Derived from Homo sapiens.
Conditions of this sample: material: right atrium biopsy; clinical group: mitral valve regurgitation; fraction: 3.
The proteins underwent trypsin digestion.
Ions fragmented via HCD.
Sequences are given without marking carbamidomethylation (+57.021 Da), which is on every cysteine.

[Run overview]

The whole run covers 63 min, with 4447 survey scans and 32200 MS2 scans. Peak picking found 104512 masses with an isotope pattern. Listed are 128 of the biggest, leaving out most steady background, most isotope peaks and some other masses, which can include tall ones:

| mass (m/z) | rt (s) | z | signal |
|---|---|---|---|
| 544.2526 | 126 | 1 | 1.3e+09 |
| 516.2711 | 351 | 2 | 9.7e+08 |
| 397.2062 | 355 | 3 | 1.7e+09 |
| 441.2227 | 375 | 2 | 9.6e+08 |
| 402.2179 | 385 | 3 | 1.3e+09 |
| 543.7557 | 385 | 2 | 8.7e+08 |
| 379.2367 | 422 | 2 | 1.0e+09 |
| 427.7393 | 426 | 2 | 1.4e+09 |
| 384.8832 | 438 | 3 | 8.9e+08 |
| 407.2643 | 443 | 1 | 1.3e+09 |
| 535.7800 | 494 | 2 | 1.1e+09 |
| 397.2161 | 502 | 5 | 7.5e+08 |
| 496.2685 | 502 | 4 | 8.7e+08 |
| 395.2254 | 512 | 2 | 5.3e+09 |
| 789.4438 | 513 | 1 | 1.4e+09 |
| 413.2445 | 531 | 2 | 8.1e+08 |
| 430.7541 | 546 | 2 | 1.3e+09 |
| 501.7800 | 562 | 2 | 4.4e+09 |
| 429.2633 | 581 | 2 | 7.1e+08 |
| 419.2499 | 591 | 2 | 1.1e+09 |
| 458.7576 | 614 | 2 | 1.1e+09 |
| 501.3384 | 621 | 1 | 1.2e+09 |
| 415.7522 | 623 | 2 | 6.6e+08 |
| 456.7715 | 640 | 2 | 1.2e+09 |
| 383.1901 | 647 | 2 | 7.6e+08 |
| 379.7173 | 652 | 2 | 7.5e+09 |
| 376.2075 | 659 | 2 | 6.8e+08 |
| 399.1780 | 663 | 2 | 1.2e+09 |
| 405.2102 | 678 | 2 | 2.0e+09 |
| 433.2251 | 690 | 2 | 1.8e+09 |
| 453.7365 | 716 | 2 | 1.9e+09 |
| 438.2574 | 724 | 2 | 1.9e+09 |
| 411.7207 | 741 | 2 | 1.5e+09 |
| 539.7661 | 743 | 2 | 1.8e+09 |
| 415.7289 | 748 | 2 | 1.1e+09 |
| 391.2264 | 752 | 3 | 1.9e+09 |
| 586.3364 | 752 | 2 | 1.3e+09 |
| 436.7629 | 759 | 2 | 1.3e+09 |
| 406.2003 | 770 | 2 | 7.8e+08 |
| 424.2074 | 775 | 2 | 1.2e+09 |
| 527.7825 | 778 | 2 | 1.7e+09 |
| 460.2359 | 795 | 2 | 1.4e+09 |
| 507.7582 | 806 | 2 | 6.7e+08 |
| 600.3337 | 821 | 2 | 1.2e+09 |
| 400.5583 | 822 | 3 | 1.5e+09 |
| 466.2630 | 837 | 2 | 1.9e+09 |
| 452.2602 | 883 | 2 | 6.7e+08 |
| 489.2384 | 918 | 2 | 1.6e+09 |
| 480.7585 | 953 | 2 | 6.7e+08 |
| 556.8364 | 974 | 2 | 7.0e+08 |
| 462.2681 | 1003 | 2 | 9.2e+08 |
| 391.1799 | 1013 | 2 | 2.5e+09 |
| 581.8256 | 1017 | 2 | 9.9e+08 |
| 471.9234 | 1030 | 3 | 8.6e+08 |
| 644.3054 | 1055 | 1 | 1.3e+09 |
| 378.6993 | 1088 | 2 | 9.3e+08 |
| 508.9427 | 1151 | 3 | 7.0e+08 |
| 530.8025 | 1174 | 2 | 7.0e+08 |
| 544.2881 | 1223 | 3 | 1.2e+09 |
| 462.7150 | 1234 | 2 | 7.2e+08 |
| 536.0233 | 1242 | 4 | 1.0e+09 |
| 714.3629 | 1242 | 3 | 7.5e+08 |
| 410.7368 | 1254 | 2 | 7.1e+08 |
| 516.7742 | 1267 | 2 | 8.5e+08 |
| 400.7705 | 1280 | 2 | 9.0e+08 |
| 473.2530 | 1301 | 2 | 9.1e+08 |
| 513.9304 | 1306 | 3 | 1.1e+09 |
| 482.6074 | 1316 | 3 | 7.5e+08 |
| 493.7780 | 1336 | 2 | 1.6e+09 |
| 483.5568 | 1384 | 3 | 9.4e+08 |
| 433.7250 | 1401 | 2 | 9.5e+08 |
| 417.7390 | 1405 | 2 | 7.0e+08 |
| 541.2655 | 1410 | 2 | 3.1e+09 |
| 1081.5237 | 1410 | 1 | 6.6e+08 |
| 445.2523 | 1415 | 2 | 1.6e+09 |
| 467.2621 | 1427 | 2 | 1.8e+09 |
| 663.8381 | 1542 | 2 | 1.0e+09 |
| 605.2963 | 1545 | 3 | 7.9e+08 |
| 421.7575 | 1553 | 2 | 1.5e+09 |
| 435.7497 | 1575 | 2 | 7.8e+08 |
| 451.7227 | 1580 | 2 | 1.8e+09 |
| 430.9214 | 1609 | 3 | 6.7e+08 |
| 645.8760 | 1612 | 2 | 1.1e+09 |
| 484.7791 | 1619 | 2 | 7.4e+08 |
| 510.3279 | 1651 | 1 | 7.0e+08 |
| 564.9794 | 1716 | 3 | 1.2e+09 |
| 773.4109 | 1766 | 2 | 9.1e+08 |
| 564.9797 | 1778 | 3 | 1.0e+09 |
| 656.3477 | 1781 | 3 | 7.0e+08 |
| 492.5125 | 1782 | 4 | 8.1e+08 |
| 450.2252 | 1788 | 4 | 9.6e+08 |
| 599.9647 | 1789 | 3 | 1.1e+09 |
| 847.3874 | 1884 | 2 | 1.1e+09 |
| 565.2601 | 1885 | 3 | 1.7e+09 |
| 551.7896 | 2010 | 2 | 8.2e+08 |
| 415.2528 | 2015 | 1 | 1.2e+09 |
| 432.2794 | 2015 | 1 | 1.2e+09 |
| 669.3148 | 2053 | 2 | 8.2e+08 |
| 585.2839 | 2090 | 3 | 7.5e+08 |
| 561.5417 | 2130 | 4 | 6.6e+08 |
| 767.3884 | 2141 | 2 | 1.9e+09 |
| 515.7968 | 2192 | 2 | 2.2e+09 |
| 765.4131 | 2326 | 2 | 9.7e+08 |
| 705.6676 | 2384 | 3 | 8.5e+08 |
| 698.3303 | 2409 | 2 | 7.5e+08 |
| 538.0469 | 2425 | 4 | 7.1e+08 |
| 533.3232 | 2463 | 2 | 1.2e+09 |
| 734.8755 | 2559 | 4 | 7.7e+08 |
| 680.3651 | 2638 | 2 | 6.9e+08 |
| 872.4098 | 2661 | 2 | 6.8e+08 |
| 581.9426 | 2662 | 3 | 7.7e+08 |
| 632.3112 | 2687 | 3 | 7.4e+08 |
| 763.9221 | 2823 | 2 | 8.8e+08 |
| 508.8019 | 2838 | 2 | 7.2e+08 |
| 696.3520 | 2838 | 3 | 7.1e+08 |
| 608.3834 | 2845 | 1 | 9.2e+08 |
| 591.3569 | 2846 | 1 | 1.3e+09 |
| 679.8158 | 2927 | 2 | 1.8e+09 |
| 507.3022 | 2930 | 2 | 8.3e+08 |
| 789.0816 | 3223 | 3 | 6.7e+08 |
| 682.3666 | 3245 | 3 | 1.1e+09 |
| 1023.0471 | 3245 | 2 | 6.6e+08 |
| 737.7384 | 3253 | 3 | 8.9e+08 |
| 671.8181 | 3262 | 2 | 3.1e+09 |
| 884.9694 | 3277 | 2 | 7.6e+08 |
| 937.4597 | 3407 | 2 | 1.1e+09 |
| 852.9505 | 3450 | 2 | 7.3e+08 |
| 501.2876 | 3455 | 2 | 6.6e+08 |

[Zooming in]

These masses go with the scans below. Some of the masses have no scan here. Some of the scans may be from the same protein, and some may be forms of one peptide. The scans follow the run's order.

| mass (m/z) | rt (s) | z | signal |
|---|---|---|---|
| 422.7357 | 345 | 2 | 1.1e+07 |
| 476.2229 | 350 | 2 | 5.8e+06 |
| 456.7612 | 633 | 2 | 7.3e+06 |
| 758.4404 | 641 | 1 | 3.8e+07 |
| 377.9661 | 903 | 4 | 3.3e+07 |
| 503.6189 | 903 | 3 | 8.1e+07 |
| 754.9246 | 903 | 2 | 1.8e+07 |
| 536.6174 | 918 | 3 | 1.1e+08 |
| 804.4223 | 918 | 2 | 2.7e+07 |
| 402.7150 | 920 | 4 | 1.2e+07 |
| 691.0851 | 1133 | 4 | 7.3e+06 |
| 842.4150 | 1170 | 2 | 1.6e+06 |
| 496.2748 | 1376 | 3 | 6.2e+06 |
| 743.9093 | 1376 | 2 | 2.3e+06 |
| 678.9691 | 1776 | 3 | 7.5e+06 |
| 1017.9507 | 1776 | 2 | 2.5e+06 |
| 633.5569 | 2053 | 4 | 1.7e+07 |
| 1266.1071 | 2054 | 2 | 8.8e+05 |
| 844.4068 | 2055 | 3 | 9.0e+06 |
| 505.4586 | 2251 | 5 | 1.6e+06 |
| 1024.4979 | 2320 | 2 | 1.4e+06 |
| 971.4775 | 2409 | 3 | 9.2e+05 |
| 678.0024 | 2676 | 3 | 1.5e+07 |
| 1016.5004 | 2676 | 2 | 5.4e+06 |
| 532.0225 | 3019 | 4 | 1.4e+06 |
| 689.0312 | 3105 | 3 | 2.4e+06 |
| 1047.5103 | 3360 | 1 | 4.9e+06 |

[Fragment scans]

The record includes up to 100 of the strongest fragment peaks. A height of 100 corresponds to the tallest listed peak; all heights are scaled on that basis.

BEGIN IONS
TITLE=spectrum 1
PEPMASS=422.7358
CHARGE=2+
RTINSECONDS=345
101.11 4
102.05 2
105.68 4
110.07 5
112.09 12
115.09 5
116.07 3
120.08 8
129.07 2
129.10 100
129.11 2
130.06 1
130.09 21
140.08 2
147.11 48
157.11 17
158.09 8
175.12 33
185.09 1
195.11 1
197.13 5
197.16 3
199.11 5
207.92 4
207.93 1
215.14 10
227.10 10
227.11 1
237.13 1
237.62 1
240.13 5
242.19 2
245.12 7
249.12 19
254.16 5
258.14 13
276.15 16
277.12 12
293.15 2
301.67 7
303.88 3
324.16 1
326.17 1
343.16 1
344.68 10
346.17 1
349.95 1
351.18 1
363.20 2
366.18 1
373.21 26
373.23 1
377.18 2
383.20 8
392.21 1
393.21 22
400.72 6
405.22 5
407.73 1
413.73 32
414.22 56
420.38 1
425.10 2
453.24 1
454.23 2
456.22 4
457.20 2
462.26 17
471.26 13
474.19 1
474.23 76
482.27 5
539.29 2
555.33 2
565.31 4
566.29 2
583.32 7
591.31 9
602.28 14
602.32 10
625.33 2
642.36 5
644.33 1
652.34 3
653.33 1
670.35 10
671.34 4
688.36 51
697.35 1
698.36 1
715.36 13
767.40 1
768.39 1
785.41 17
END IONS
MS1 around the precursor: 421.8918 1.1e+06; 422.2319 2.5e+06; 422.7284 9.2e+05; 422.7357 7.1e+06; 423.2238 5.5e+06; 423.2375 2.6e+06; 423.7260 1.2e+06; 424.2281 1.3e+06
Peak annotations:
m/z 175.12: y1
m/z 363.20: y3
m/z 462.26: y4
m/z 591.31: y5
m/z 688.36: y6
m/z 344.68: y6^2
m/z 254.16: b2
m/z 383.20: b3
m/z 482.27: b4
m/z 583.32: b5
m/z 670.35: b6
m/z 157.11: y1-H2O
m/z 158.09: y1-NH3
m/z 245.12: y2-NH3
m/z 346.17: y3-NH3
m/z 237.13: b2-NH3
m/z 366.18: b3-NH3
m/z 565.31: b5-H2O
m/z 566.29: b5-NH3
m/z 652.34: b6-H2O
m/z 653.33: b6-NH3
m/z 555.33: a5
m/z 642.36: a6
m/z 413.73: precursor-H2O^2
m/z 414.22: precursor-NH3^2
m/z 326.17: PEV internal
m/z 102.05: Imm-E
m/z 112.09: Imm-R-NH3
Candidate peptides:
#1 RPEVTSR, probability 99%

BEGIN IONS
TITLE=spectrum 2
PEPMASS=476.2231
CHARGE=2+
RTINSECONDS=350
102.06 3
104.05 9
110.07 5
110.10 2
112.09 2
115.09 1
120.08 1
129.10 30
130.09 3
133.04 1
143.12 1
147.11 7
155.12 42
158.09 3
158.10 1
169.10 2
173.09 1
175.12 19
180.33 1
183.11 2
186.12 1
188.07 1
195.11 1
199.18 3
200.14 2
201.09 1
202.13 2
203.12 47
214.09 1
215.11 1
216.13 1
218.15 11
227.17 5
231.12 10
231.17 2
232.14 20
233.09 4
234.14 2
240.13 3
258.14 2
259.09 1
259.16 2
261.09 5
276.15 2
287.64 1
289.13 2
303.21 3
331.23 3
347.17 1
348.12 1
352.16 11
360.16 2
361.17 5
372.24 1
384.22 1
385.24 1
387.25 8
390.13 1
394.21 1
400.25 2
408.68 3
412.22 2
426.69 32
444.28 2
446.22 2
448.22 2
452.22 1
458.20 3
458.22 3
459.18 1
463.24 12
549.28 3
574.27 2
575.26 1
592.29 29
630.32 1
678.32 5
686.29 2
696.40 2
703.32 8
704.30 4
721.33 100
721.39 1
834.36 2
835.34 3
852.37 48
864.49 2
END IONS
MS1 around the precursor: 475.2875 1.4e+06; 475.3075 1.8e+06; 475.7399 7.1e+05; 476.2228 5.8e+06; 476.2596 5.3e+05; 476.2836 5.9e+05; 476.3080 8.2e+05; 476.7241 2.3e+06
Peak annotations:
m/z 175.12: y1
m/z 303.21: y2
m/z 463.24: y3
m/z 592.29: y4
m/z 721.33: y5
m/z 361.17: y5^2
m/z 852.37: y6
m/z 426.69: y6^2
m/z 231.12: b2
m/z 360.16: b3
m/z 158.09: y1-NH3
m/z 446.22: y3-NH3
m/z 574.27: y4-H2O
m/z 575.26: y4-NH3
m/z 287.64: y4-H2O^2
m/z 703.32: y5-H2O
m/z 704.30: y5-NH3
m/z 352.16: y5-H2O^2
m/z 834.36: y6-H2O
m/z 835.34: y6-NH3
m/z 203.12: a2
m/z 233.09: ME-CO internal
m/z 259.09: EE internal
m/z 261.09: ME internal
m/z 289.13: CK internal
m/z 390.13: MEE internal
m/z 102.06: Imm-E
m/z 104.05: Imm-M
m/z 112.09: Imm-R-NH3
m/z 133.04: Imm-C(cam)
Candidate peptides:
#1 VMEECKR, probability 99%

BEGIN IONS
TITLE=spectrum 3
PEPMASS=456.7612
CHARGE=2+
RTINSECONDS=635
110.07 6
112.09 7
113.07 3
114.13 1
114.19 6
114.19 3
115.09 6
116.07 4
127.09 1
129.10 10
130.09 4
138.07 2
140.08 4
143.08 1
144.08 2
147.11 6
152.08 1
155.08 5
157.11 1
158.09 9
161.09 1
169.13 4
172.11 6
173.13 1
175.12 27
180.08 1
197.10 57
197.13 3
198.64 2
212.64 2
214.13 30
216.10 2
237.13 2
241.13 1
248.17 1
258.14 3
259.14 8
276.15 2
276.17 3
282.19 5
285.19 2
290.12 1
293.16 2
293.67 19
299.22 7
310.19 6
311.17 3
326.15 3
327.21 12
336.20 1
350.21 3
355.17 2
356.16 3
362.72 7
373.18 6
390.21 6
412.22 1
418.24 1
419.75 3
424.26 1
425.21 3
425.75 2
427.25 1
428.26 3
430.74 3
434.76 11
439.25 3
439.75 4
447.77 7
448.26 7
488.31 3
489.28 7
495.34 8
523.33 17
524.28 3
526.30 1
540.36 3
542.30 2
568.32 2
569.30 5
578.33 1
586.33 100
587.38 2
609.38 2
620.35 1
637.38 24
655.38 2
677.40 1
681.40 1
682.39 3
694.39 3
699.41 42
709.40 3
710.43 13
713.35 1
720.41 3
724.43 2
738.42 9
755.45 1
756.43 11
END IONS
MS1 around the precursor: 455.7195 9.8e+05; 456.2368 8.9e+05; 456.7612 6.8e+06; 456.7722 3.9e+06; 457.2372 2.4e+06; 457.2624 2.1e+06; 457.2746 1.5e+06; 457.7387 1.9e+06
Peak annotations:
m/z 147.11: y1
m/z 276.15: y2
m/z 488.31: y4
m/z 587.38: y5
m/z 724.43: y6
m/z 362.72: y6^2
m/z 326.15: b3
m/z 425.21: b4
m/z 524.28: b5
m/z 129.10: y1-H2O
m/z 130.09: y1-NH3
m/z 258.14: y2-H2O
m/z 161.09: a2
m/z 110.07: Imm-H
Candidate peptides:
#1 STHVVLEK, probability 90%
Looks chimeric with: GRIPVNTR, charge 2, m/z 456.77; its peaks: y1 175.12, b2 214.13, y2 276.17, b3 327.21, y3 390.21, y4 489.28, b5 523.33, y5 586.33, b6 637.38, y6 699.41, b7 738.42

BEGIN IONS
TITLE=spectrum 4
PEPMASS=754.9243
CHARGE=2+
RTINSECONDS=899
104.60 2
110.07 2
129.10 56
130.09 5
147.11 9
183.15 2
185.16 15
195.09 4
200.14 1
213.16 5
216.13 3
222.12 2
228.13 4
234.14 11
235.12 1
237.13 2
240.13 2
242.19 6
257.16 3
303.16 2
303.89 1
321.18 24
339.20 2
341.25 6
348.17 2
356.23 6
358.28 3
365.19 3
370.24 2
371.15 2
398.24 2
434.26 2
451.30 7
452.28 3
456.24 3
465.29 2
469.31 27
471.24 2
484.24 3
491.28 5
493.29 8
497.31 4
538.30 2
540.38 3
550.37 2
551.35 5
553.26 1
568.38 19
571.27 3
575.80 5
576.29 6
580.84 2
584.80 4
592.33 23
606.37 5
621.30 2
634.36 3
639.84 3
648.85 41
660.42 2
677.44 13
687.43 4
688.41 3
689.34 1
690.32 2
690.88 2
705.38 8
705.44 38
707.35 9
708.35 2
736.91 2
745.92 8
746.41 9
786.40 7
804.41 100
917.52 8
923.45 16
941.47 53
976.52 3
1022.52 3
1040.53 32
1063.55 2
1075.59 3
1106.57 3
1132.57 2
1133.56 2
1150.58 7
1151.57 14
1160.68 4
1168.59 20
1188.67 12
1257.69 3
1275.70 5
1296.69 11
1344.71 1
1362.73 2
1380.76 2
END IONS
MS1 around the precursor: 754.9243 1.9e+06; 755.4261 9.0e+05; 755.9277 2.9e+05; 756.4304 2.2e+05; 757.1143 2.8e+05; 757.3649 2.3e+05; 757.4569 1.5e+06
Peak annotations:
m/z 147.11: y1
m/z 234.14: y2
m/z 321.18: y3
m/z 434.26: y4
m/z 491.28: y5
m/z 592.33: y6
m/z 707.35: y7
m/z 804.41: y8
m/z 941.47: y9
m/z 471.24: y9^2
m/z 1040.53: y10
m/z 1168.59: y11
m/z 584.80: y11^2
m/z 1296.69: y12
m/z 648.85: y12^2
m/z 705.38: y13^2
m/z 213.16: b2
m/z 341.25: b3
m/z 469.31: b4
m/z 568.38: b5
m/z 705.44: b6
m/z 917.52: b8
m/z 1075.59: b10
m/z 538.30: b10^2
m/z 1188.67: b11
m/z 1275.70: b12
m/z 1362.73: b13
m/z 129.10: y1-H2O
m/z 130.09: y1-NH3
m/z 216.13: y2-H2O
m/z 303.16: y3-H2O
m/z 689.34: y7-H2O
m/z 690.32: y7-NH3
m/z 786.40: y8-H2O
m/z 923.45: y9-H2O
m/z 1022.52: y10-H2O
m/z 1150.58: y11-H2O
m/z 1151.57: y11-NH3
m/z 575.80: y11-H2O^2
m/z 576.29: y11-NH3^2
m/z 639.84: y12-H2O^2
m/z 451.30: b4-H2O
m/z 452.28: b4-NH3
m/z 550.37: b5-H2O
m/z 551.35: b5-NH3
m/z 687.43: b6-H2O
m/z 688.41: b6-NH3
m/z 1257.69: b12-H2O
m/z 1344.71: b13-H2O
m/z 185.16: a2
m/z 540.38: a5
m/z 677.44: a6
m/z 1160.68: a11
m/z 745.92: precursor-H2O^2
m/z 746.41: precursor-NH3^2
m/z 200.14: QV-CO internal
m/z 228.13: QV internal
m/z 235.12: HP internal
m/z 237.13: VH internal
m/z 242.19: LK internal
m/z 257.16: KQ internal
m/z 356.23: KQV internal
m/z 365.19: QVH internal
m/z 370.24: LKQ internal
m/z 371.15: PDTG internal
m/z 484.24: PDTGI internal
m/z 493.29: KQVH internal
m/z 571.27: PDTGIS internal
m/z 110.07: Imm-H
Candidate peptides:
#1 VLKQVHPDTGISSK, probability 99%

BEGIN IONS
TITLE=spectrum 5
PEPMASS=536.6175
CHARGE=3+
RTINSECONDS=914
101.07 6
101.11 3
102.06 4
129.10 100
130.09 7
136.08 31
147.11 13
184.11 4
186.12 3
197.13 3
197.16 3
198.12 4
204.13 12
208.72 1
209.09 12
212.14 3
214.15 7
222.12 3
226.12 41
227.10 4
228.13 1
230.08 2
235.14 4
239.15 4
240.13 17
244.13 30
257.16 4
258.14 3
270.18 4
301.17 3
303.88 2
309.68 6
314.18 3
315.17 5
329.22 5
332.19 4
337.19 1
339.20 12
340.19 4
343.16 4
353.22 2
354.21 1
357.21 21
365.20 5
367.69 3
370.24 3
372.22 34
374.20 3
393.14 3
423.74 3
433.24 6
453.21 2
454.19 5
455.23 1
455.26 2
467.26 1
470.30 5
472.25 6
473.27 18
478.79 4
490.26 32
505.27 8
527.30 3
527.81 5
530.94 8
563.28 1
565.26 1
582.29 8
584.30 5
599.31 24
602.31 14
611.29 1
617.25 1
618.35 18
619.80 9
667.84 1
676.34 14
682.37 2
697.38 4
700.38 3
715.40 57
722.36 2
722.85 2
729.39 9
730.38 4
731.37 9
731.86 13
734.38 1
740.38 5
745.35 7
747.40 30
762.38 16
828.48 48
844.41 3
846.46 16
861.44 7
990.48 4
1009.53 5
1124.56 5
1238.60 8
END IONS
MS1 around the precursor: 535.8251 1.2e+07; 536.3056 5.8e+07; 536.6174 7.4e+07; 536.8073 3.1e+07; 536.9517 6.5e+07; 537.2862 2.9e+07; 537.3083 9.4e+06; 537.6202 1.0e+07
Peak annotations:
m/z 147.11: y1
m/z 204.13: y2
m/z 332.19: y3
m/z 433.24: y4
m/z 490.26: y5
m/z 618.35: y6
m/z 309.68: y6^2
m/z 747.40: y7
m/z 374.20: y7^2
m/z 846.46: y8
m/z 423.74: y8^2
m/z 1009.53: y9
m/z 505.27: y9^2
m/z 1124.56: y10
m/z 1238.60: y11
m/z 619.80: y11^2
m/z 676.34: y12^2
m/z 740.38: y13^2
m/z 257.16: b2
m/z 370.24: b3
m/z 599.31: b5
m/z 762.38: b6
m/z 861.44: b7
m/z 990.48: b8
m/z 731.37: b13^2
m/z 129.10: y1-H2O
m/z 130.09: y1-NH3
m/z 186.12: y2-H2O
m/z 314.18: y3-H2O
m/z 315.17: y3-NH3
m/z 472.25: y5-H2O
m/z 301.17: y6-NH3^2
m/z 729.39: y7-H2O
m/z 365.20: y7-H2O^2
m/z 611.29: y11-NH3^2
m/z 667.84: y12-NH3^2
m/z 731.86: y13-NH3^2
m/z 239.15: b2-H2O
m/z 240.13: b2-NH3
m/z 353.22: b3-NH3
m/z 467.26: b4-NH3
m/z 582.29: b5-NH3
m/z 745.35: b6-NH3
m/z 844.41: b7-NH3
m/z 722.36: b13-H2O^2
m/z 722.85: b13-NH3^2
m/z 101.11: a1
m/z 734.38: a6
m/z 530.94: precursor-NH3^3
m/z 228.13: IN internal
m/z 230.08: ND internal
m/z 258.14: EK internal
m/z 343.16: IND internal
m/z 393.14: NDY internal
m/z 101.07: Imm-Q
m/z 102.06: Imm-E
m/z 136.08: Imm-Y
Candidate peptides:
#1 KQINDYVEKGTQGK, probability 99%
Looks chimeric with: DKILETPQK, charge 2, m/z 536.31; its peaks: b2 244.13, b3 357.21, y3 372.22, b4 470.30, y4 473.27, y5 602.31, b6 700.38, y6 715.40, y7 828.48

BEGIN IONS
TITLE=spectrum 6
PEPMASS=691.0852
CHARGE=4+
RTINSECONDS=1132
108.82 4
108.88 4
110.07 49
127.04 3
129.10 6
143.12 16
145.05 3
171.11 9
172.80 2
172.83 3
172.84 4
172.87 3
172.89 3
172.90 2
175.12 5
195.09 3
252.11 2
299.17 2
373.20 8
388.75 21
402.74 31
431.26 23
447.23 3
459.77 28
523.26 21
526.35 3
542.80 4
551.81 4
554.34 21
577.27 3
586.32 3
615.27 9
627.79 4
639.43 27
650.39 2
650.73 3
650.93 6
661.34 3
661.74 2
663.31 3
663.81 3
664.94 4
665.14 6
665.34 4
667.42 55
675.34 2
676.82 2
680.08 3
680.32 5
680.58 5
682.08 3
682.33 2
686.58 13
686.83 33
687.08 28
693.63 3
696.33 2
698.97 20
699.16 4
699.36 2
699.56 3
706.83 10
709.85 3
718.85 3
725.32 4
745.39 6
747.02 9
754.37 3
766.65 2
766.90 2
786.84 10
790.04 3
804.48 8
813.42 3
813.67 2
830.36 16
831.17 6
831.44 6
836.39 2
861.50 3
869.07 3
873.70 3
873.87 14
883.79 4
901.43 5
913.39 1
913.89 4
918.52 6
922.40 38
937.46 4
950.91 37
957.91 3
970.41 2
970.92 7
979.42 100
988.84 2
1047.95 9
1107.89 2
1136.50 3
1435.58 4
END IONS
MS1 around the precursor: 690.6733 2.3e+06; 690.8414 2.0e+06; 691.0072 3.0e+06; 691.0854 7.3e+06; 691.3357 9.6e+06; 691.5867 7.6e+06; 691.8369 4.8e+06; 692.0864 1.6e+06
Peak annotations:
m/z 175.12: y1
m/z 523.26: y4
m/z 725.32: y6
m/z 577.27: y10^2
m/z 627.79: y11^2
m/z 663.31: y12^2
m/z 706.83: y13^2
m/z 786.84: y14^2
m/z 830.36: y15^2
m/z 873.87: y16^2
m/z 922.40: y17^2
m/z 615.27: y17^3
m/z 950.91: y18^2
m/z 979.42: y19^2
m/z 1047.95: y20^2
m/z 698.97: y20^3
m/z 869.07: y25^3
m/z 554.34: b5
m/z 667.42: b6
m/z 804.48: b7
m/z 402.74: b7^2
m/z 861.50: b8
m/z 431.26: b8^2
m/z 918.52: b9
m/z 459.77: b9^2
m/z 551.81: b11^2
m/z 675.34: b13^2
m/z 718.85: b14^2
m/z 754.37: b15^2
m/z 747.02: b22^3
m/z 1136.50: y10-NH3
m/z 913.39: y17-H2O^2
m/z 913.89: y17-NH3^2
m/z 970.41: y19-H2O^2
m/z 970.92: y19-NH3^2
m/z 650.39: b6-NH3
m/z 542.80: b11-H2O^2
m/z 586.32: b12-H2O^2
m/z 709.85: b14-H2O^2
m/z 526.35: a5
m/z 639.43: a6
m/z 686.58: precursor-H2O^4
m/z 686.83: precursor-NH3^4
m/z 143.12: LG-CO internal
m/z 171.11: LG internal
m/z 195.09: HG internal
m/z 252.11: HGG internal
m/z 299.17: LGQ internal
m/z 110.07: Imm-H
m/z 663.81: y12^2 M+1
m/z 687.08: precursor-NH3^4 M+1
Candidate peptides:
#1 RVLGQLHGGPSSCSATGTNRSDQYGR, probability 99%

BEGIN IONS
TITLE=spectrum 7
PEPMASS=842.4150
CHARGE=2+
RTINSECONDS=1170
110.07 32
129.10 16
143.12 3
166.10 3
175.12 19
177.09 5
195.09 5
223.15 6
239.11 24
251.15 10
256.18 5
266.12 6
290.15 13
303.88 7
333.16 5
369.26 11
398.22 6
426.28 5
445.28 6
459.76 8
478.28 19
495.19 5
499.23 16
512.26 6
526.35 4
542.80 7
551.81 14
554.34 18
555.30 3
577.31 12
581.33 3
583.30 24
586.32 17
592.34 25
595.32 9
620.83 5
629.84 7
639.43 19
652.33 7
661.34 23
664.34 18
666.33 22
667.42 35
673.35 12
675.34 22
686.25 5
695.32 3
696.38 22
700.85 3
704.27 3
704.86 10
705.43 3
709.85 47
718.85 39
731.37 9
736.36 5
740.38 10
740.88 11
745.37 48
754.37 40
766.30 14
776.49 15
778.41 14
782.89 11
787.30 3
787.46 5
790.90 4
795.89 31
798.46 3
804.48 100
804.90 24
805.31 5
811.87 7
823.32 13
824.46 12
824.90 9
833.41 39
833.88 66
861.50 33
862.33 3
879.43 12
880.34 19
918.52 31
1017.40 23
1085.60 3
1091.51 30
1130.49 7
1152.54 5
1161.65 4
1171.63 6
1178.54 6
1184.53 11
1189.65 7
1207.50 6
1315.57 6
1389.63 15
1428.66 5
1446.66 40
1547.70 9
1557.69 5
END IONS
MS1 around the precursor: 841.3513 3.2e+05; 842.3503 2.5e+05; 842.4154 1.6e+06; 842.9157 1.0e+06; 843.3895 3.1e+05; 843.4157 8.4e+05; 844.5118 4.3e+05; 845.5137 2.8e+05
Compared with scan 6, the neutral mass is about 1077.50 Da lighter. Recurring here: that scan's b7, b8, b9, b9^2, b11^2, b13^2, b14^2 and b15^2.
Peak annotations:
m/z 177.09: y2
m/z 495.19: y5
m/z 766.30: y8
m/z 823.32: y9
m/z 880.34: y10
m/z 1017.40: y11
m/z 1130.49: y12
m/z 1315.57: y14
m/z 1428.66: y15
m/z 256.18: b2
m/z 369.26: b3
m/z 426.28: b4
m/z 554.34: b5
m/z 667.42: b6
m/z 804.48: b7
m/z 861.50: b8
m/z 918.52: b9
m/z 459.76: b9^2
m/z 551.81: b11^2
m/z 1189.65: b12
m/z 595.32: b12^2
m/z 675.34: b13^2
m/z 718.85: b14^2
m/z 754.37: b15^2
m/z 804.90: b16^2
m/z 805.31: y9-H2O
m/z 862.33: y10-H2O
m/z 787.46: b7-NH3
m/z 542.80: b11-H2O^2
m/z 1171.63: b12-H2O
m/z 586.32: b12-H2O^2
m/z 666.33: b13-H2O^2
m/z 709.85: b14-H2O^2
m/z 745.37: b15-H2O^2
m/z 795.89: b16-H2O^2
m/z 526.35: a5
m/z 639.43: a6
m/z 776.49: a7
m/z 1161.65: a12
m/z 833.41: precursor-H2O^2
m/z 195.09: HG internal
m/z 223.15: LH-CO internal
m/z 251.15: LH internal
m/z 110.07: Imm-H
Candidate peptides:
#1 RVLGQLHGGPSSCSATG, probability 99%

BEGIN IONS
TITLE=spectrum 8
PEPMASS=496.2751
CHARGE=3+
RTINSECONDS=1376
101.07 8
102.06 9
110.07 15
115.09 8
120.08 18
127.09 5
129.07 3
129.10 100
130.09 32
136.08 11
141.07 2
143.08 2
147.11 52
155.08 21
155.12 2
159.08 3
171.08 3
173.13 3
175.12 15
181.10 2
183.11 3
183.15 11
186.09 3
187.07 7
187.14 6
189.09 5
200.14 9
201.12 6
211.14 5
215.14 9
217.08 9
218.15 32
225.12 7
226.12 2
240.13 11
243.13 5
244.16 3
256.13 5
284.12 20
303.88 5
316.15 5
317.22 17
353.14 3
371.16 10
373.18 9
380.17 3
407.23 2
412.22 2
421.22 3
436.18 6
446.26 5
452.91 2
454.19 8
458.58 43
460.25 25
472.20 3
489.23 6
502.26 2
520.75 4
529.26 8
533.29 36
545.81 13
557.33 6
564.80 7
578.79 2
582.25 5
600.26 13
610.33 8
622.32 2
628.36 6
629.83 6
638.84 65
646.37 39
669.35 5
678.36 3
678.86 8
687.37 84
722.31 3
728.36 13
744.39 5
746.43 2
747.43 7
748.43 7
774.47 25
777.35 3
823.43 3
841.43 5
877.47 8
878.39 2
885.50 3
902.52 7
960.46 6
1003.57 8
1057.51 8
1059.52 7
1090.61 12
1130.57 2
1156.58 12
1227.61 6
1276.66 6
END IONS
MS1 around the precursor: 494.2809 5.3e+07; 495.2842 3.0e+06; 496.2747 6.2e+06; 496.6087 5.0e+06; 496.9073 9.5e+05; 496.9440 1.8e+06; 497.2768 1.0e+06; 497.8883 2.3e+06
Peak annotations:
m/z 147.11: y1
m/z 218.15: y2
m/z 317.22: y3
m/z 446.26: y4
m/z 533.29: y5
m/z 646.37: y6
m/z 774.47: y7
m/z 902.52: y8
m/z 1003.57: y9
m/z 1090.61: y10
m/z 545.81: y10^2
m/z 610.33: y11^2
m/z 1276.66: y12
m/z 638.84: y12^2
m/z 687.37: y13^2
m/z 458.58: y13^3
m/z 211.14: b2
m/z 841.43: b8
m/z 421.22: b8^2
m/z 129.10: y1-H2O
m/z 130.09: y1-NH3
m/z 200.14: y2-H2O
m/z 201.12: y2-NH3
m/z 628.36: y6-H2O
m/z 885.50: y8-NH3
m/z 629.83: y12-H2O^2
m/z 678.36: y13-H2O^2
m/z 678.86: y13-NH3^2
m/z 823.43: b8-H2O
m/z 412.22: b8-H2O^2
m/z 183.15: a2
m/z 127.09: PG-CO internal
m/z 155.08: PG internal
m/z 159.08: GE-CO internal
m/z 171.08: ST-H2O internal
m/z 187.07: GE internal
m/z 189.09: ST internal
m/z 217.08: ES internal
m/z 284.12: PGE internal
m/z 316.15: SEV internal
m/z 371.16: PGES internal
m/z 472.20: PGEST internal
m/z 600.26: PGESTQ internal
m/z 101.07: Imm-Q
m/z 102.06: Imm-E
Candidate peptides:
#1 IPGESTQKLSEVAK, probability 99%

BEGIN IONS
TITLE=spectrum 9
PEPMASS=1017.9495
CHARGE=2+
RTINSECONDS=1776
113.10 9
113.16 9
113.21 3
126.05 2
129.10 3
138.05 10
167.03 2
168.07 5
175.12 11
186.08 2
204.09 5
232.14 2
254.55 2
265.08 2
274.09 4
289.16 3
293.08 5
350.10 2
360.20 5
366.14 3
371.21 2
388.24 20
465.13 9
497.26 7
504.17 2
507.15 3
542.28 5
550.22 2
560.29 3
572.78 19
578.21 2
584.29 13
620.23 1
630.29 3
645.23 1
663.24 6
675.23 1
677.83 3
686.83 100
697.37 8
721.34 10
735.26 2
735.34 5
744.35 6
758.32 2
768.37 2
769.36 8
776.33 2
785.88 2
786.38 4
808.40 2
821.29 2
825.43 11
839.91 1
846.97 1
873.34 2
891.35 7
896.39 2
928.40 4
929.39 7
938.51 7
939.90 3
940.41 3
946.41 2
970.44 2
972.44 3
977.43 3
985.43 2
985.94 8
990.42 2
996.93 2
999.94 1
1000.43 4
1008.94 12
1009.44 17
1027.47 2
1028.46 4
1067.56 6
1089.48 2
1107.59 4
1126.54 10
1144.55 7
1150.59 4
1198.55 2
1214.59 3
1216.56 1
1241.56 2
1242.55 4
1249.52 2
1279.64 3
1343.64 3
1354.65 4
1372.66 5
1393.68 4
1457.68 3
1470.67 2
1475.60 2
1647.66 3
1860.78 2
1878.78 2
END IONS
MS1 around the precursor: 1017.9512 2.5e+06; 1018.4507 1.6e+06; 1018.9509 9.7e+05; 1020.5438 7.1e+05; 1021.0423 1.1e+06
Peak annotations:
m/z 175.12: y1
m/z 388.24: y3
m/z 560.29: y5
m/z 786.38: y7
m/z 946.41: y8
m/z 1144.55: y10
m/z 572.78: y10^2
m/z 630.29: y11^2
m/z 1372.66: y12
m/z 686.83: y12^2
m/z 744.35: y13^2
m/z 896.39: y16^2
m/z 939.90: y17^2
m/z 663.24: b7
m/z 776.33: b8
m/z 891.35: b9
m/z 990.42: b10
m/z 1089.48: b11
m/z 1249.52: b12
m/z 1475.60: b14
m/z 1647.66: b16
m/z 1860.78: b18
m/z 371.21: y3-NH3
m/z 542.28: y5-H2O
m/z 768.37: y7-H2O
m/z 769.36: y7-NH3
m/z 928.40: y8-H2O
m/z 929.39: y8-NH3
m/z 1027.47: y9-H2O
m/z 1028.46: y9-NH3
m/z 1126.54: y10-H2O
m/z 1241.56: y11-H2O
m/z 1242.55: y11-NH3
m/z 1354.65: y12-H2O
m/z 677.83: y12-H2O^2
m/z 735.34: y13-H2O^2
m/z 645.23: b7-H2O
m/z 758.32: b8-H2O
m/z 873.34: b9-H2O
m/z 129.10: a2
m/z 1008.94: precursor-H2O^2
m/z 1009.44: precursor-NH3^2
m/z 504.17: CN[+0.9840]ID internal
m/z 940.41: y17^2 M+1
Candidate peptides:
#1 GVSGSCN[+0.9840]IDVVCPEGDGRR, probability 99%

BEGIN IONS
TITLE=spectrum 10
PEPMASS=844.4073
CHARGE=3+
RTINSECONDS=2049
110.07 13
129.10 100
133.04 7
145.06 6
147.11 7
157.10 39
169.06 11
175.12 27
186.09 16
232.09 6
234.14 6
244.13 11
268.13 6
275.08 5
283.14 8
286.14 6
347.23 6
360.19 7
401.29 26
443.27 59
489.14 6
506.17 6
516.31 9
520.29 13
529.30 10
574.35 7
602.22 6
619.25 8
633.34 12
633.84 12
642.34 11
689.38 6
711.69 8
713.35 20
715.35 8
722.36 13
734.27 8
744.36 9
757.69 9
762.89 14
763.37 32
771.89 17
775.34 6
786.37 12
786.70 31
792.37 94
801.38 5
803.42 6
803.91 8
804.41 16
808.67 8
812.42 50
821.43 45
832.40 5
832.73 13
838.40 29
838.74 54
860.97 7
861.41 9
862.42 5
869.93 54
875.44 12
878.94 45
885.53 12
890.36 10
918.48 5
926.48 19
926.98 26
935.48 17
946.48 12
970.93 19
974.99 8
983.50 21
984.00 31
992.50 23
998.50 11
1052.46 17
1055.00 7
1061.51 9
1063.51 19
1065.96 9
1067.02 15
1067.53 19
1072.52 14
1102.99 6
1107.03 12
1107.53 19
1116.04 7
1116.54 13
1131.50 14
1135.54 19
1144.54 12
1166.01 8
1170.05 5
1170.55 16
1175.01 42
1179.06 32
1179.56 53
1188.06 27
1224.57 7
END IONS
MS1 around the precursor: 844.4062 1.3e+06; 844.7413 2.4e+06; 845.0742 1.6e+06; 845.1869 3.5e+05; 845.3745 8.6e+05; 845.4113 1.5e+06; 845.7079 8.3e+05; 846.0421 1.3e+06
Relative to scan 9, this peptide measures about 496.32 Da heavier. The peaks in common include that scan's y1. Shifted by that mass, divided by the ion's charge: scan 9's y13^2 to 992.50 (y17^2 here), y16^2 to 1144.54 (y20^2 here), y17^2 to 1188.06 (y21^2 here).
Peak annotations:
m/z 175.12: y1
m/z 401.29: y3
m/z 516.31: y4
m/z 885.53: y7
m/z 443.27: y7^2
m/z 529.30: y9^2
m/z 642.34: y11^2
m/z 722.36: y12^2
m/z 771.89: y13^2
m/z 821.43: y14^2
m/z 878.94: y15^2
m/z 935.48: y16^2
m/z 992.50: y17^2
m/z 1072.52: y18^2
m/z 1116.04: y19^2
m/z 1144.54: y20^2
m/z 1188.06: y21^2
m/z 792.37: y21^3
m/z 157.10: b2
m/z 244.13: b3
m/z 775.34: b8
m/z 890.36: b9
m/z 1065.96: b20^2
m/z 1179.06: b22^2
m/z 520.29: y9-H2O^2
m/z 633.34: y11-H2O^2
m/z 713.35: y12-H2O^2
m/z 762.89: y13-H2O^2
m/z 763.37: y13-NH3^2
m/z 812.42: y14-H2O^2
m/z 869.93: y15-H2O^2
m/z 926.48: y16-H2O^2
m/z 926.98: y16-NH3^2
m/z 983.50: y17-H2O^2
m/z 984.00: y17-NH3^2
m/z 1063.51: y18-H2O^2
m/z 1107.03: y19-H2O^2
m/z 1107.53: y19-NH3^2
m/z 1135.54: y20-H2O^2
m/z 1179.56: y21-NH3^2
m/z 283.14: b4-H2O
m/z 1170.05: b22-H2O^2
m/z 129.10: a2
m/z 838.40: precursor-H2O^3
m/z 838.74: precursor-NH3^3
m/z 145.06: SG internal
m/z 232.09: SGS internal
m/z 275.08: CN internal
m/z 133.04: Imm-C(cam)
m/z 633.84: y11-H2O^2 M+1
m/z 1116.54: y19^2 M+1
Candidate peptides:
#1 GVSGSCNIDVVCPEGDGRRDIIR, probability 99%
Looks chimeric with: GQSGTYGCRVEDYDAADDVQLSK, charge 3, m/z 845.37; its peaks: y1 147.11, b2 186.09, y2 234.14, y3 347.23, y5 574.35, y6 689.38, y7 804.41, y8 875.44, y9 946.48, y10 1061.51, y11 1224.57

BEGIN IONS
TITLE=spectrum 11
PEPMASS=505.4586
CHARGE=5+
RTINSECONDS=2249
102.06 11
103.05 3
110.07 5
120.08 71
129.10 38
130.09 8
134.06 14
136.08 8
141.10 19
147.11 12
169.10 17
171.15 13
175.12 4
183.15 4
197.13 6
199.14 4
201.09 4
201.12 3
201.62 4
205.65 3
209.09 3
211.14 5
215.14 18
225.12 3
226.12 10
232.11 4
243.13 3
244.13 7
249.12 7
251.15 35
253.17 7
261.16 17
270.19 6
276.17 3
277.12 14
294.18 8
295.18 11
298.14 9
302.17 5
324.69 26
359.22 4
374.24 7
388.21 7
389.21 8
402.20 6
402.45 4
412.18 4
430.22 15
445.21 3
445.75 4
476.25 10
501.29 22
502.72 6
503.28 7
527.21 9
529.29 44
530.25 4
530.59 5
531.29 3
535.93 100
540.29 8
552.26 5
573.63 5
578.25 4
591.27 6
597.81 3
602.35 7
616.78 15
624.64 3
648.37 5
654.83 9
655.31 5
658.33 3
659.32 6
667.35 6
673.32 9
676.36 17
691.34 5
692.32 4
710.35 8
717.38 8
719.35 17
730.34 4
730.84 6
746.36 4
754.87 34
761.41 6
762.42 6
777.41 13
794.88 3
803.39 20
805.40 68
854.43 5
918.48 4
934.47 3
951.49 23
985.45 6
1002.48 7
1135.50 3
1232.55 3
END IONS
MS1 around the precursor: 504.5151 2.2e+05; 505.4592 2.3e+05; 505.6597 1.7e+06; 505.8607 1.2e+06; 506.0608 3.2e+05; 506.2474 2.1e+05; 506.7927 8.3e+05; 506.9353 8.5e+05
Peak annotations:
m/z 147.11: y1
m/z 261.16: y2
m/z 374.24: y3
m/z 503.28: y4
m/z 602.35: y5
m/z 717.38: y6
m/z 854.43: y7
m/z 951.49: y8
m/z 476.25: y8^2
m/z 540.29: y9^2
m/z 597.81: y10^2
m/z 654.83: y11^2
m/z 719.35: y12^2
m/z 754.87: y13^2
m/z 803.39: y14^2
m/z 535.93: y14^3
m/z 573.63: y15^3
m/z 270.19: b2
m/z 430.22: b3
m/z 529.29: b4
m/z 676.36: b5
m/z 805.40: b6
m/z 918.48: b7
m/z 129.10: y1-H2O
m/z 130.09: y1-NH3
m/z 244.13: y2-NH3
m/z 934.47: y8-NH3
m/z 531.29: y9-H2O^2
m/z 710.35: y12-H2O^2
m/z 746.36: y13-NH3^2
m/z 794.88: y14-NH3^2
m/z 253.17: b2-NH3
m/z 1002.48: b17-NH3^2
m/z 501.29: a4
m/z 648.37: a5
m/z 777.41: a6
m/z 141.10: PA-CO internal
m/z 169.10: PA internal
m/z 183.15: LP-CO internal
m/z 201.09: AE internal
m/z 211.14: LP internal
m/z 215.14: EL-CO internal
m/z 225.12: EL-H2O internal
m/z 243.13: EL internal
m/z 249.12: FE-CO internal
m/z 277.12: FE internal
m/z 298.14: PAE internal
m/z 412.18: PAEN internal
m/z 527.21: PAEND internal
m/z 578.25: PHDVE internal
m/z 655.31: PAENDK internal
m/z 691.34: PHDVEI internal
m/z 102.06: Imm-E
m/z 110.07: Imm-H
m/z 120.08: Imm-F
Candidate peptides:
#1 LRCVFELPAENDKPHDVEINK, probability 99%

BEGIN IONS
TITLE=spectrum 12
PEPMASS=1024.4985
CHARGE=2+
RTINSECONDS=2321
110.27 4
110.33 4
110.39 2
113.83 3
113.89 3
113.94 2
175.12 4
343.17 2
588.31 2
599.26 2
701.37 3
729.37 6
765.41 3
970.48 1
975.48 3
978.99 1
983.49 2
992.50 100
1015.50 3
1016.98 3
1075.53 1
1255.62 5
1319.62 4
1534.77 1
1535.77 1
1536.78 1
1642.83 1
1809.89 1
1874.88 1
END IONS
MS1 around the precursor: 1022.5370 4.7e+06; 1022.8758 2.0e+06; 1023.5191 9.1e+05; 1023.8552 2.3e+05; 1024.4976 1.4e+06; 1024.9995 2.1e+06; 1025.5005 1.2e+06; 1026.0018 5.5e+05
Peak annotations:
m/z 175.12: y1
m/z 588.31: y5
m/z 1075.53: y10
m/z 1319.62: y12
m/z 343.17: b3
m/z 729.37: b6
m/z 1255.62: y12-CH4SO
m/z 599.26: b5-NH3
m/z 1809.89: b17-CH4SO
m/z 701.37: a6
m/z 992.50: precursor-CH4SO^2
m/z 1015.50: precursor-H2O^2
Candidate peptides:
#1 ARDCLIPM[+15.9949]GITSENVAER, probability 90%

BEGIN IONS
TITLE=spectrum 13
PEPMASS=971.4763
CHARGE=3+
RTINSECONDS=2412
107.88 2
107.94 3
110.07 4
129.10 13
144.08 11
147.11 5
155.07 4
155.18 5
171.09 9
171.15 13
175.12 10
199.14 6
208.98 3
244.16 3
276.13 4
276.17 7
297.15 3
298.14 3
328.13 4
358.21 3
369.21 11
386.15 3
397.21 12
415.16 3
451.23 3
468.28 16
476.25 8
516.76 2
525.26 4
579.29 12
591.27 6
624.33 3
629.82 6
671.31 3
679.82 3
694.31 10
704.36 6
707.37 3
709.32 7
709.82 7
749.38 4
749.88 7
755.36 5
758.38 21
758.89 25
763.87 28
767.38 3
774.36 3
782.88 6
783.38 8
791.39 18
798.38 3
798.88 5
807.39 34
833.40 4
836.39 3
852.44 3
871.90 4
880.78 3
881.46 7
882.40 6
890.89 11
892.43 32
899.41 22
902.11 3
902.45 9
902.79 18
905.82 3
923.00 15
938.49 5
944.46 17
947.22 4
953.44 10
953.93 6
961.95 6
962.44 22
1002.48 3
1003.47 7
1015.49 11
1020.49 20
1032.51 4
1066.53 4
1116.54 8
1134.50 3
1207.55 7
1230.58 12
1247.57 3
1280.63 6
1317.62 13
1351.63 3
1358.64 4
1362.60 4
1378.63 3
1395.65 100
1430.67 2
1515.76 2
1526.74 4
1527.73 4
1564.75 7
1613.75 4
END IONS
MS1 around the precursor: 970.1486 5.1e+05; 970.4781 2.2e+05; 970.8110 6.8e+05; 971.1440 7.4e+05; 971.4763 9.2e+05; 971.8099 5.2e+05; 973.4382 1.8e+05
Peak annotations: -
Candidate peptides: no reliable match

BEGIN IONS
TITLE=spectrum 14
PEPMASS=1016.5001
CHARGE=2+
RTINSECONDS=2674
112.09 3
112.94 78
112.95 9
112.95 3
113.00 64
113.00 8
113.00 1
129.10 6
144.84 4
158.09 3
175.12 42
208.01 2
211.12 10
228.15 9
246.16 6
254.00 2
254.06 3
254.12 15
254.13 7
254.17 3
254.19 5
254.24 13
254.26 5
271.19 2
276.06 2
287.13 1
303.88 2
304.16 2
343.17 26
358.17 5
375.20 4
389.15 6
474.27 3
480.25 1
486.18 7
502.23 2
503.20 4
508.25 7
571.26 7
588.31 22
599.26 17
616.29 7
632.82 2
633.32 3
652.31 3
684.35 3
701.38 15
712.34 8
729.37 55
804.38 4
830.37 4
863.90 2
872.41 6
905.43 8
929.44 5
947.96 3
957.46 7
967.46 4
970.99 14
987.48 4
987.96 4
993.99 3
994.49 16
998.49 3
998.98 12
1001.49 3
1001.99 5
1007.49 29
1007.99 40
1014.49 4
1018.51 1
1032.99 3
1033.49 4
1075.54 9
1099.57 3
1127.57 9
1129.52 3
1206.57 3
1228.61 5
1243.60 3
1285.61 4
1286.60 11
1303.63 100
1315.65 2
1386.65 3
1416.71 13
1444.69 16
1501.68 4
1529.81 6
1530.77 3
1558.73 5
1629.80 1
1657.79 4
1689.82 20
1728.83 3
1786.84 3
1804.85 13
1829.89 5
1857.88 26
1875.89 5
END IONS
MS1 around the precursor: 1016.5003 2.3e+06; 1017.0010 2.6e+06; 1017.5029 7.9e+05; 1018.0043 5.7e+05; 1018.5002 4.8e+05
Relative to scan 12, the neutral mass is about 16.00 Da lighter. The peaks in common include scan 12's b3, b6, y1, y5 and y10. Moved by the same mass: that scan's y12 to 1303.63.
Peak annotations:
m/z 175.12: y1
m/z 304.16: y2
m/z 375.20: y3
m/z 474.27: y4
m/z 588.31: y5
m/z 804.38: y7
m/z 905.43: y8
m/z 1018.51: y9
m/z 1075.54: y10
m/z 1206.57: y11
m/z 1303.63: y12
m/z 652.31: y12^2
m/z 1416.71: y13
m/z 1529.81: y14
m/z 1689.82: y15
m/z 1804.85: y16
m/z 228.15: b2
m/z 343.17: b3
m/z 503.20: b4
m/z 616.29: b5
m/z 729.37: b6
m/z 957.46: b8
m/z 1014.49: b9
m/z 1127.57: b10
m/z 1228.61: b11
m/z 1315.65: b12
m/z 1444.69: b13
m/z 1558.73: b14
m/z 1657.79: b15
m/z 1728.83: b16
m/z 1857.88: b17
m/z 929.44: b17^2
m/z 158.09: y1-NH3
m/z 287.13: y2-NH3
m/z 358.17: y3-NH3
m/z 1001.49: y9-NH3
m/z 1285.61: y12-H2O
m/z 1286.60: y12-NH3
m/z 1786.84: y16-H2O
m/z 211.12: b2-NH3
m/z 486.18: b4-NH3
m/z 599.26: b5-NH3
m/z 712.34: b6-NH3
m/z 701.38: a6
m/z 1099.57: a10
m/z 1629.80: a15
m/z 1829.89: a17
m/z 1007.49: precursor-H2O^2
m/z 1007.99: precursor-NH3^2
m/z 276.06: DC internal
m/z 389.15: DCL internal
m/z 502.23: DCLI internal
m/z 112.09: Imm-R-NH3
Candidate peptides:
#1 ARDCLIPMGITSENVAER, probability 99%

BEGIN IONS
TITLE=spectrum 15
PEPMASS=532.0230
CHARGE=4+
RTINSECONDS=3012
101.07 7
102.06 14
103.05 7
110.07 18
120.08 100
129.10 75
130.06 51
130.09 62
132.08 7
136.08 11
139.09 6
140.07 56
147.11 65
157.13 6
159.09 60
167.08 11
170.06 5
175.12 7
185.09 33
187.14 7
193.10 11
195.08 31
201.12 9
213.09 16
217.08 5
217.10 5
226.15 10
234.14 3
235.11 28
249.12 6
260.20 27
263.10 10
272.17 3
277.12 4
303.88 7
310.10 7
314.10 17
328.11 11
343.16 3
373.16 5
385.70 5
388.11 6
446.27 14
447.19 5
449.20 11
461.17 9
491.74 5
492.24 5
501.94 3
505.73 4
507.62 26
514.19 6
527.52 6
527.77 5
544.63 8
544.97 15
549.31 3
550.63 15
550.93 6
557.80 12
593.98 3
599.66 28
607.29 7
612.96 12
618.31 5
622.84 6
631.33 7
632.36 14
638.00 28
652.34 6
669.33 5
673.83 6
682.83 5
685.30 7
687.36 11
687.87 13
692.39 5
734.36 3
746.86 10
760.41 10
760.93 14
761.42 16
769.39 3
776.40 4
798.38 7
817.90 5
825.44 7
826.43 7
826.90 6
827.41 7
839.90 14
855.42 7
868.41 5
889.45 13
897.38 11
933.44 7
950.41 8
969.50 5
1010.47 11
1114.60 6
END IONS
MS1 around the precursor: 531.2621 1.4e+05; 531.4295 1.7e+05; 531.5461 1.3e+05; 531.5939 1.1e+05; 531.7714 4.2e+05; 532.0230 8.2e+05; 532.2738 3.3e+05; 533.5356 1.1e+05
Peak annotations: -
Candidate peptides: none found

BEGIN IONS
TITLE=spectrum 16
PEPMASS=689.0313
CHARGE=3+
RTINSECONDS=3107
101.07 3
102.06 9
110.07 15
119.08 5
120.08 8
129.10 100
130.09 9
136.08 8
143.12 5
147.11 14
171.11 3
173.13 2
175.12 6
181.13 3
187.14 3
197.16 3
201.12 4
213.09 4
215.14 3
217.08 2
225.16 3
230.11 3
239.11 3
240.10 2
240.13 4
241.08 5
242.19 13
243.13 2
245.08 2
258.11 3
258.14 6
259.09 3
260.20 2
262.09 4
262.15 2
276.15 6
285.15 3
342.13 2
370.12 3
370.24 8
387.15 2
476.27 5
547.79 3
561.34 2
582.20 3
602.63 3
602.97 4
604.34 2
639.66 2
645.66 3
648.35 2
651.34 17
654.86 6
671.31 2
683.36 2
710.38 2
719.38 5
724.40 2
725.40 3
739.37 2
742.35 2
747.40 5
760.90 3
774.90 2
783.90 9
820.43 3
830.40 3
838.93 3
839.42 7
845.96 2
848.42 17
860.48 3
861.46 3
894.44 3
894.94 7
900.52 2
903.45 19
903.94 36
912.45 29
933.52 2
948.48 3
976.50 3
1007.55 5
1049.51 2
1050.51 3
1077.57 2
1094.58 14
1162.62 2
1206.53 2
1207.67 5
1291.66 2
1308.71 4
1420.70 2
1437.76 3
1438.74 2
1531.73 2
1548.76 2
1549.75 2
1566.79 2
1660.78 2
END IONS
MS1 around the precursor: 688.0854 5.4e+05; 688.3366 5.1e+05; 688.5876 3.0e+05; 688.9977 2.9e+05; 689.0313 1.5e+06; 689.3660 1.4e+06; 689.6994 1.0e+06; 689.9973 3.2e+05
Peak annotations:
m/z 147.11: y1
m/z 276.15: y2
m/z 476.27: y4
m/z 747.40: y6
m/z 860.48: y7
m/z 1007.55: y8
m/z 1094.58: y9
m/z 547.79: y9^2
m/z 1207.67: y10
m/z 604.34: y10^2
m/z 1308.71: y11
m/z 654.86: y11^2
m/z 1437.76: y12
m/z 719.38: y12^2
m/z 1566.79: y13
m/z 783.90: y13^2
m/z 848.42: y14^2
m/z 912.45: y15^2
m/z 976.50: y16^2
m/z 242.19: b2
m/z 370.24: b3
m/z 838.93: b14^2
m/z 129.10: y1-H2O
m/z 130.09: y1-NH3
m/z 258.14: y2-H2O
m/z 710.38: y12-H2O^2
m/z 774.90: y13-H2O^2
m/z 839.42: y14-H2O^2
m/z 903.45: y15-H2O^2
m/z 903.94: y15-NH3^2
m/z 225.16: b2-NH3
m/z 651.34: b11-NH3^2
m/z 830.40: b14-NH3^2
m/z 173.13: LS-CO internal
m/z 187.14: TL-CO internal
m/z 201.12: LS internal
m/z 215.14: TL internal
m/z 230.11: QE-CO internal
m/z 240.10: QE-H2O internal
m/z 241.08: EE-H2O internal
m/z 243.13: LE internal
m/z 258.11: QE internal
m/z 259.09: EE internal
m/z 387.15: QEE internal
m/z 101.07: Imm-Q
m/z 102.06: Imm-E
m/z 120.08: Imm-F
Candidate peptides:
#1 LKQEEETLSFIRDSLEK, probability 99%

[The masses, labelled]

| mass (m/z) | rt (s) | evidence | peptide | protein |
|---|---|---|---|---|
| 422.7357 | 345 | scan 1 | RPEVTSR | PROB1 |
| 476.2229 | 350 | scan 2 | VMEECKR | VAPB |
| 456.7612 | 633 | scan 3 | STHVVLEK | PROB1 |
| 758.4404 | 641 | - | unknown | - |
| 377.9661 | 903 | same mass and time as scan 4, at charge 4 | VLKQVHPDTGISSK | H2BC12 (or a close relative) |
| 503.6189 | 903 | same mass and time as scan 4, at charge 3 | VLKQVHPDTGISSK | H2BC12 (or a close relative) |
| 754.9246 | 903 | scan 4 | VLKQVHPDTGISSK | H2BC12 (or a close relative) |
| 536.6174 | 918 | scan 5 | KQINDYVEKGTQGK | SERPINA1 |
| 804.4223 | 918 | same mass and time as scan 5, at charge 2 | KQINDYVEKGTQGK | SERPINA1 |
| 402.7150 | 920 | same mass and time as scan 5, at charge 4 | KQINDYVEKGTQGK | SERPINA1 |
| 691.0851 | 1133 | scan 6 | RVLGQLHGGPSSCSATGTNRSDQYGR | Protease 1 (P15636) of Achromobacter lyticus, a contaminant |
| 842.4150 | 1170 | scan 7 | RVLGQLHGGPSSCSATG | Protease 1 (P15636) of Achromobacter lyticus, a contaminant |
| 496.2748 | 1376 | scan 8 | IPGESTQKLSEVAK | NIT2 |
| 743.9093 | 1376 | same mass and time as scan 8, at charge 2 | IPGESTQKLSEVAK | NIT2 |
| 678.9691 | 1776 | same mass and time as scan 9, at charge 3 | GVSGSCN[+0.9840]IDVVCPEGDGRR | Protease 1 (P15636) of Achromobacter lyticus, a contaminant |
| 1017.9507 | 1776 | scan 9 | GVSGSCN[+0.9840]IDVVCPEGDGRR | Protease 1 (P15636) of Achromobacter lyticus, a contaminant |
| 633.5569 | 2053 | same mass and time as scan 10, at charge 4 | GVSGSCNIDVVCPEGDGRRDIIR | Protease 1 (P15636) of Achromobacter lyticus, a contaminant |
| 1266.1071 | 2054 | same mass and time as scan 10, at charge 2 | GVSGSCNIDVVCPEGDGRRDIIR | Protease 1 (P15636) of Achromobacter lyticus, a contaminant |
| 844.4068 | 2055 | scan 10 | GVSGSCNIDVVCPEGDGRRDIIR | Protease 1 (P15636) of Achromobacter lyticus, a contaminant |
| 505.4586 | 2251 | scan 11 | LRCVFELPAENDKPHDVEINK | VAPB |
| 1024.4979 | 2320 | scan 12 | ARDCLIPM[+15.9949]GITSENVAER | ACAA1 |
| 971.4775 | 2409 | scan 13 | unknown | - |
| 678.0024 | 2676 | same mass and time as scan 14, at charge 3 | ARDCLIPMGITSENVAER | ACAA1 |
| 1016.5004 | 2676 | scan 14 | ARDCLIPMGITSENVAER | ACAA1 |
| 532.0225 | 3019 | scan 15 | unknown | - |
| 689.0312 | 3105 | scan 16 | LKQEEETLSFIRDSLEK | EXOC7 |
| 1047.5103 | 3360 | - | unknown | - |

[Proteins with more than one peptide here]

- Scans 1 and 3: 2 peptides of Proline-rich basic protein 1 (PROB1, E7EW31). These scans cover residues 287-294 and 744-750 of its 1015 residues.
- Scans 2 and 11: 2 peptides of Vesicle-associated membrane protein-associated protein B/C (VAPB, O95292). These scans cover residues 119-139 and 169-175 of its 243 residues.
- Scans 6, 7, 9 and 10: 4 peptides of Protease 1 (P15636, Achromobacter lyticus), a common contaminant. These scans cover residues 206-228 and 409-434 of its 653 residues.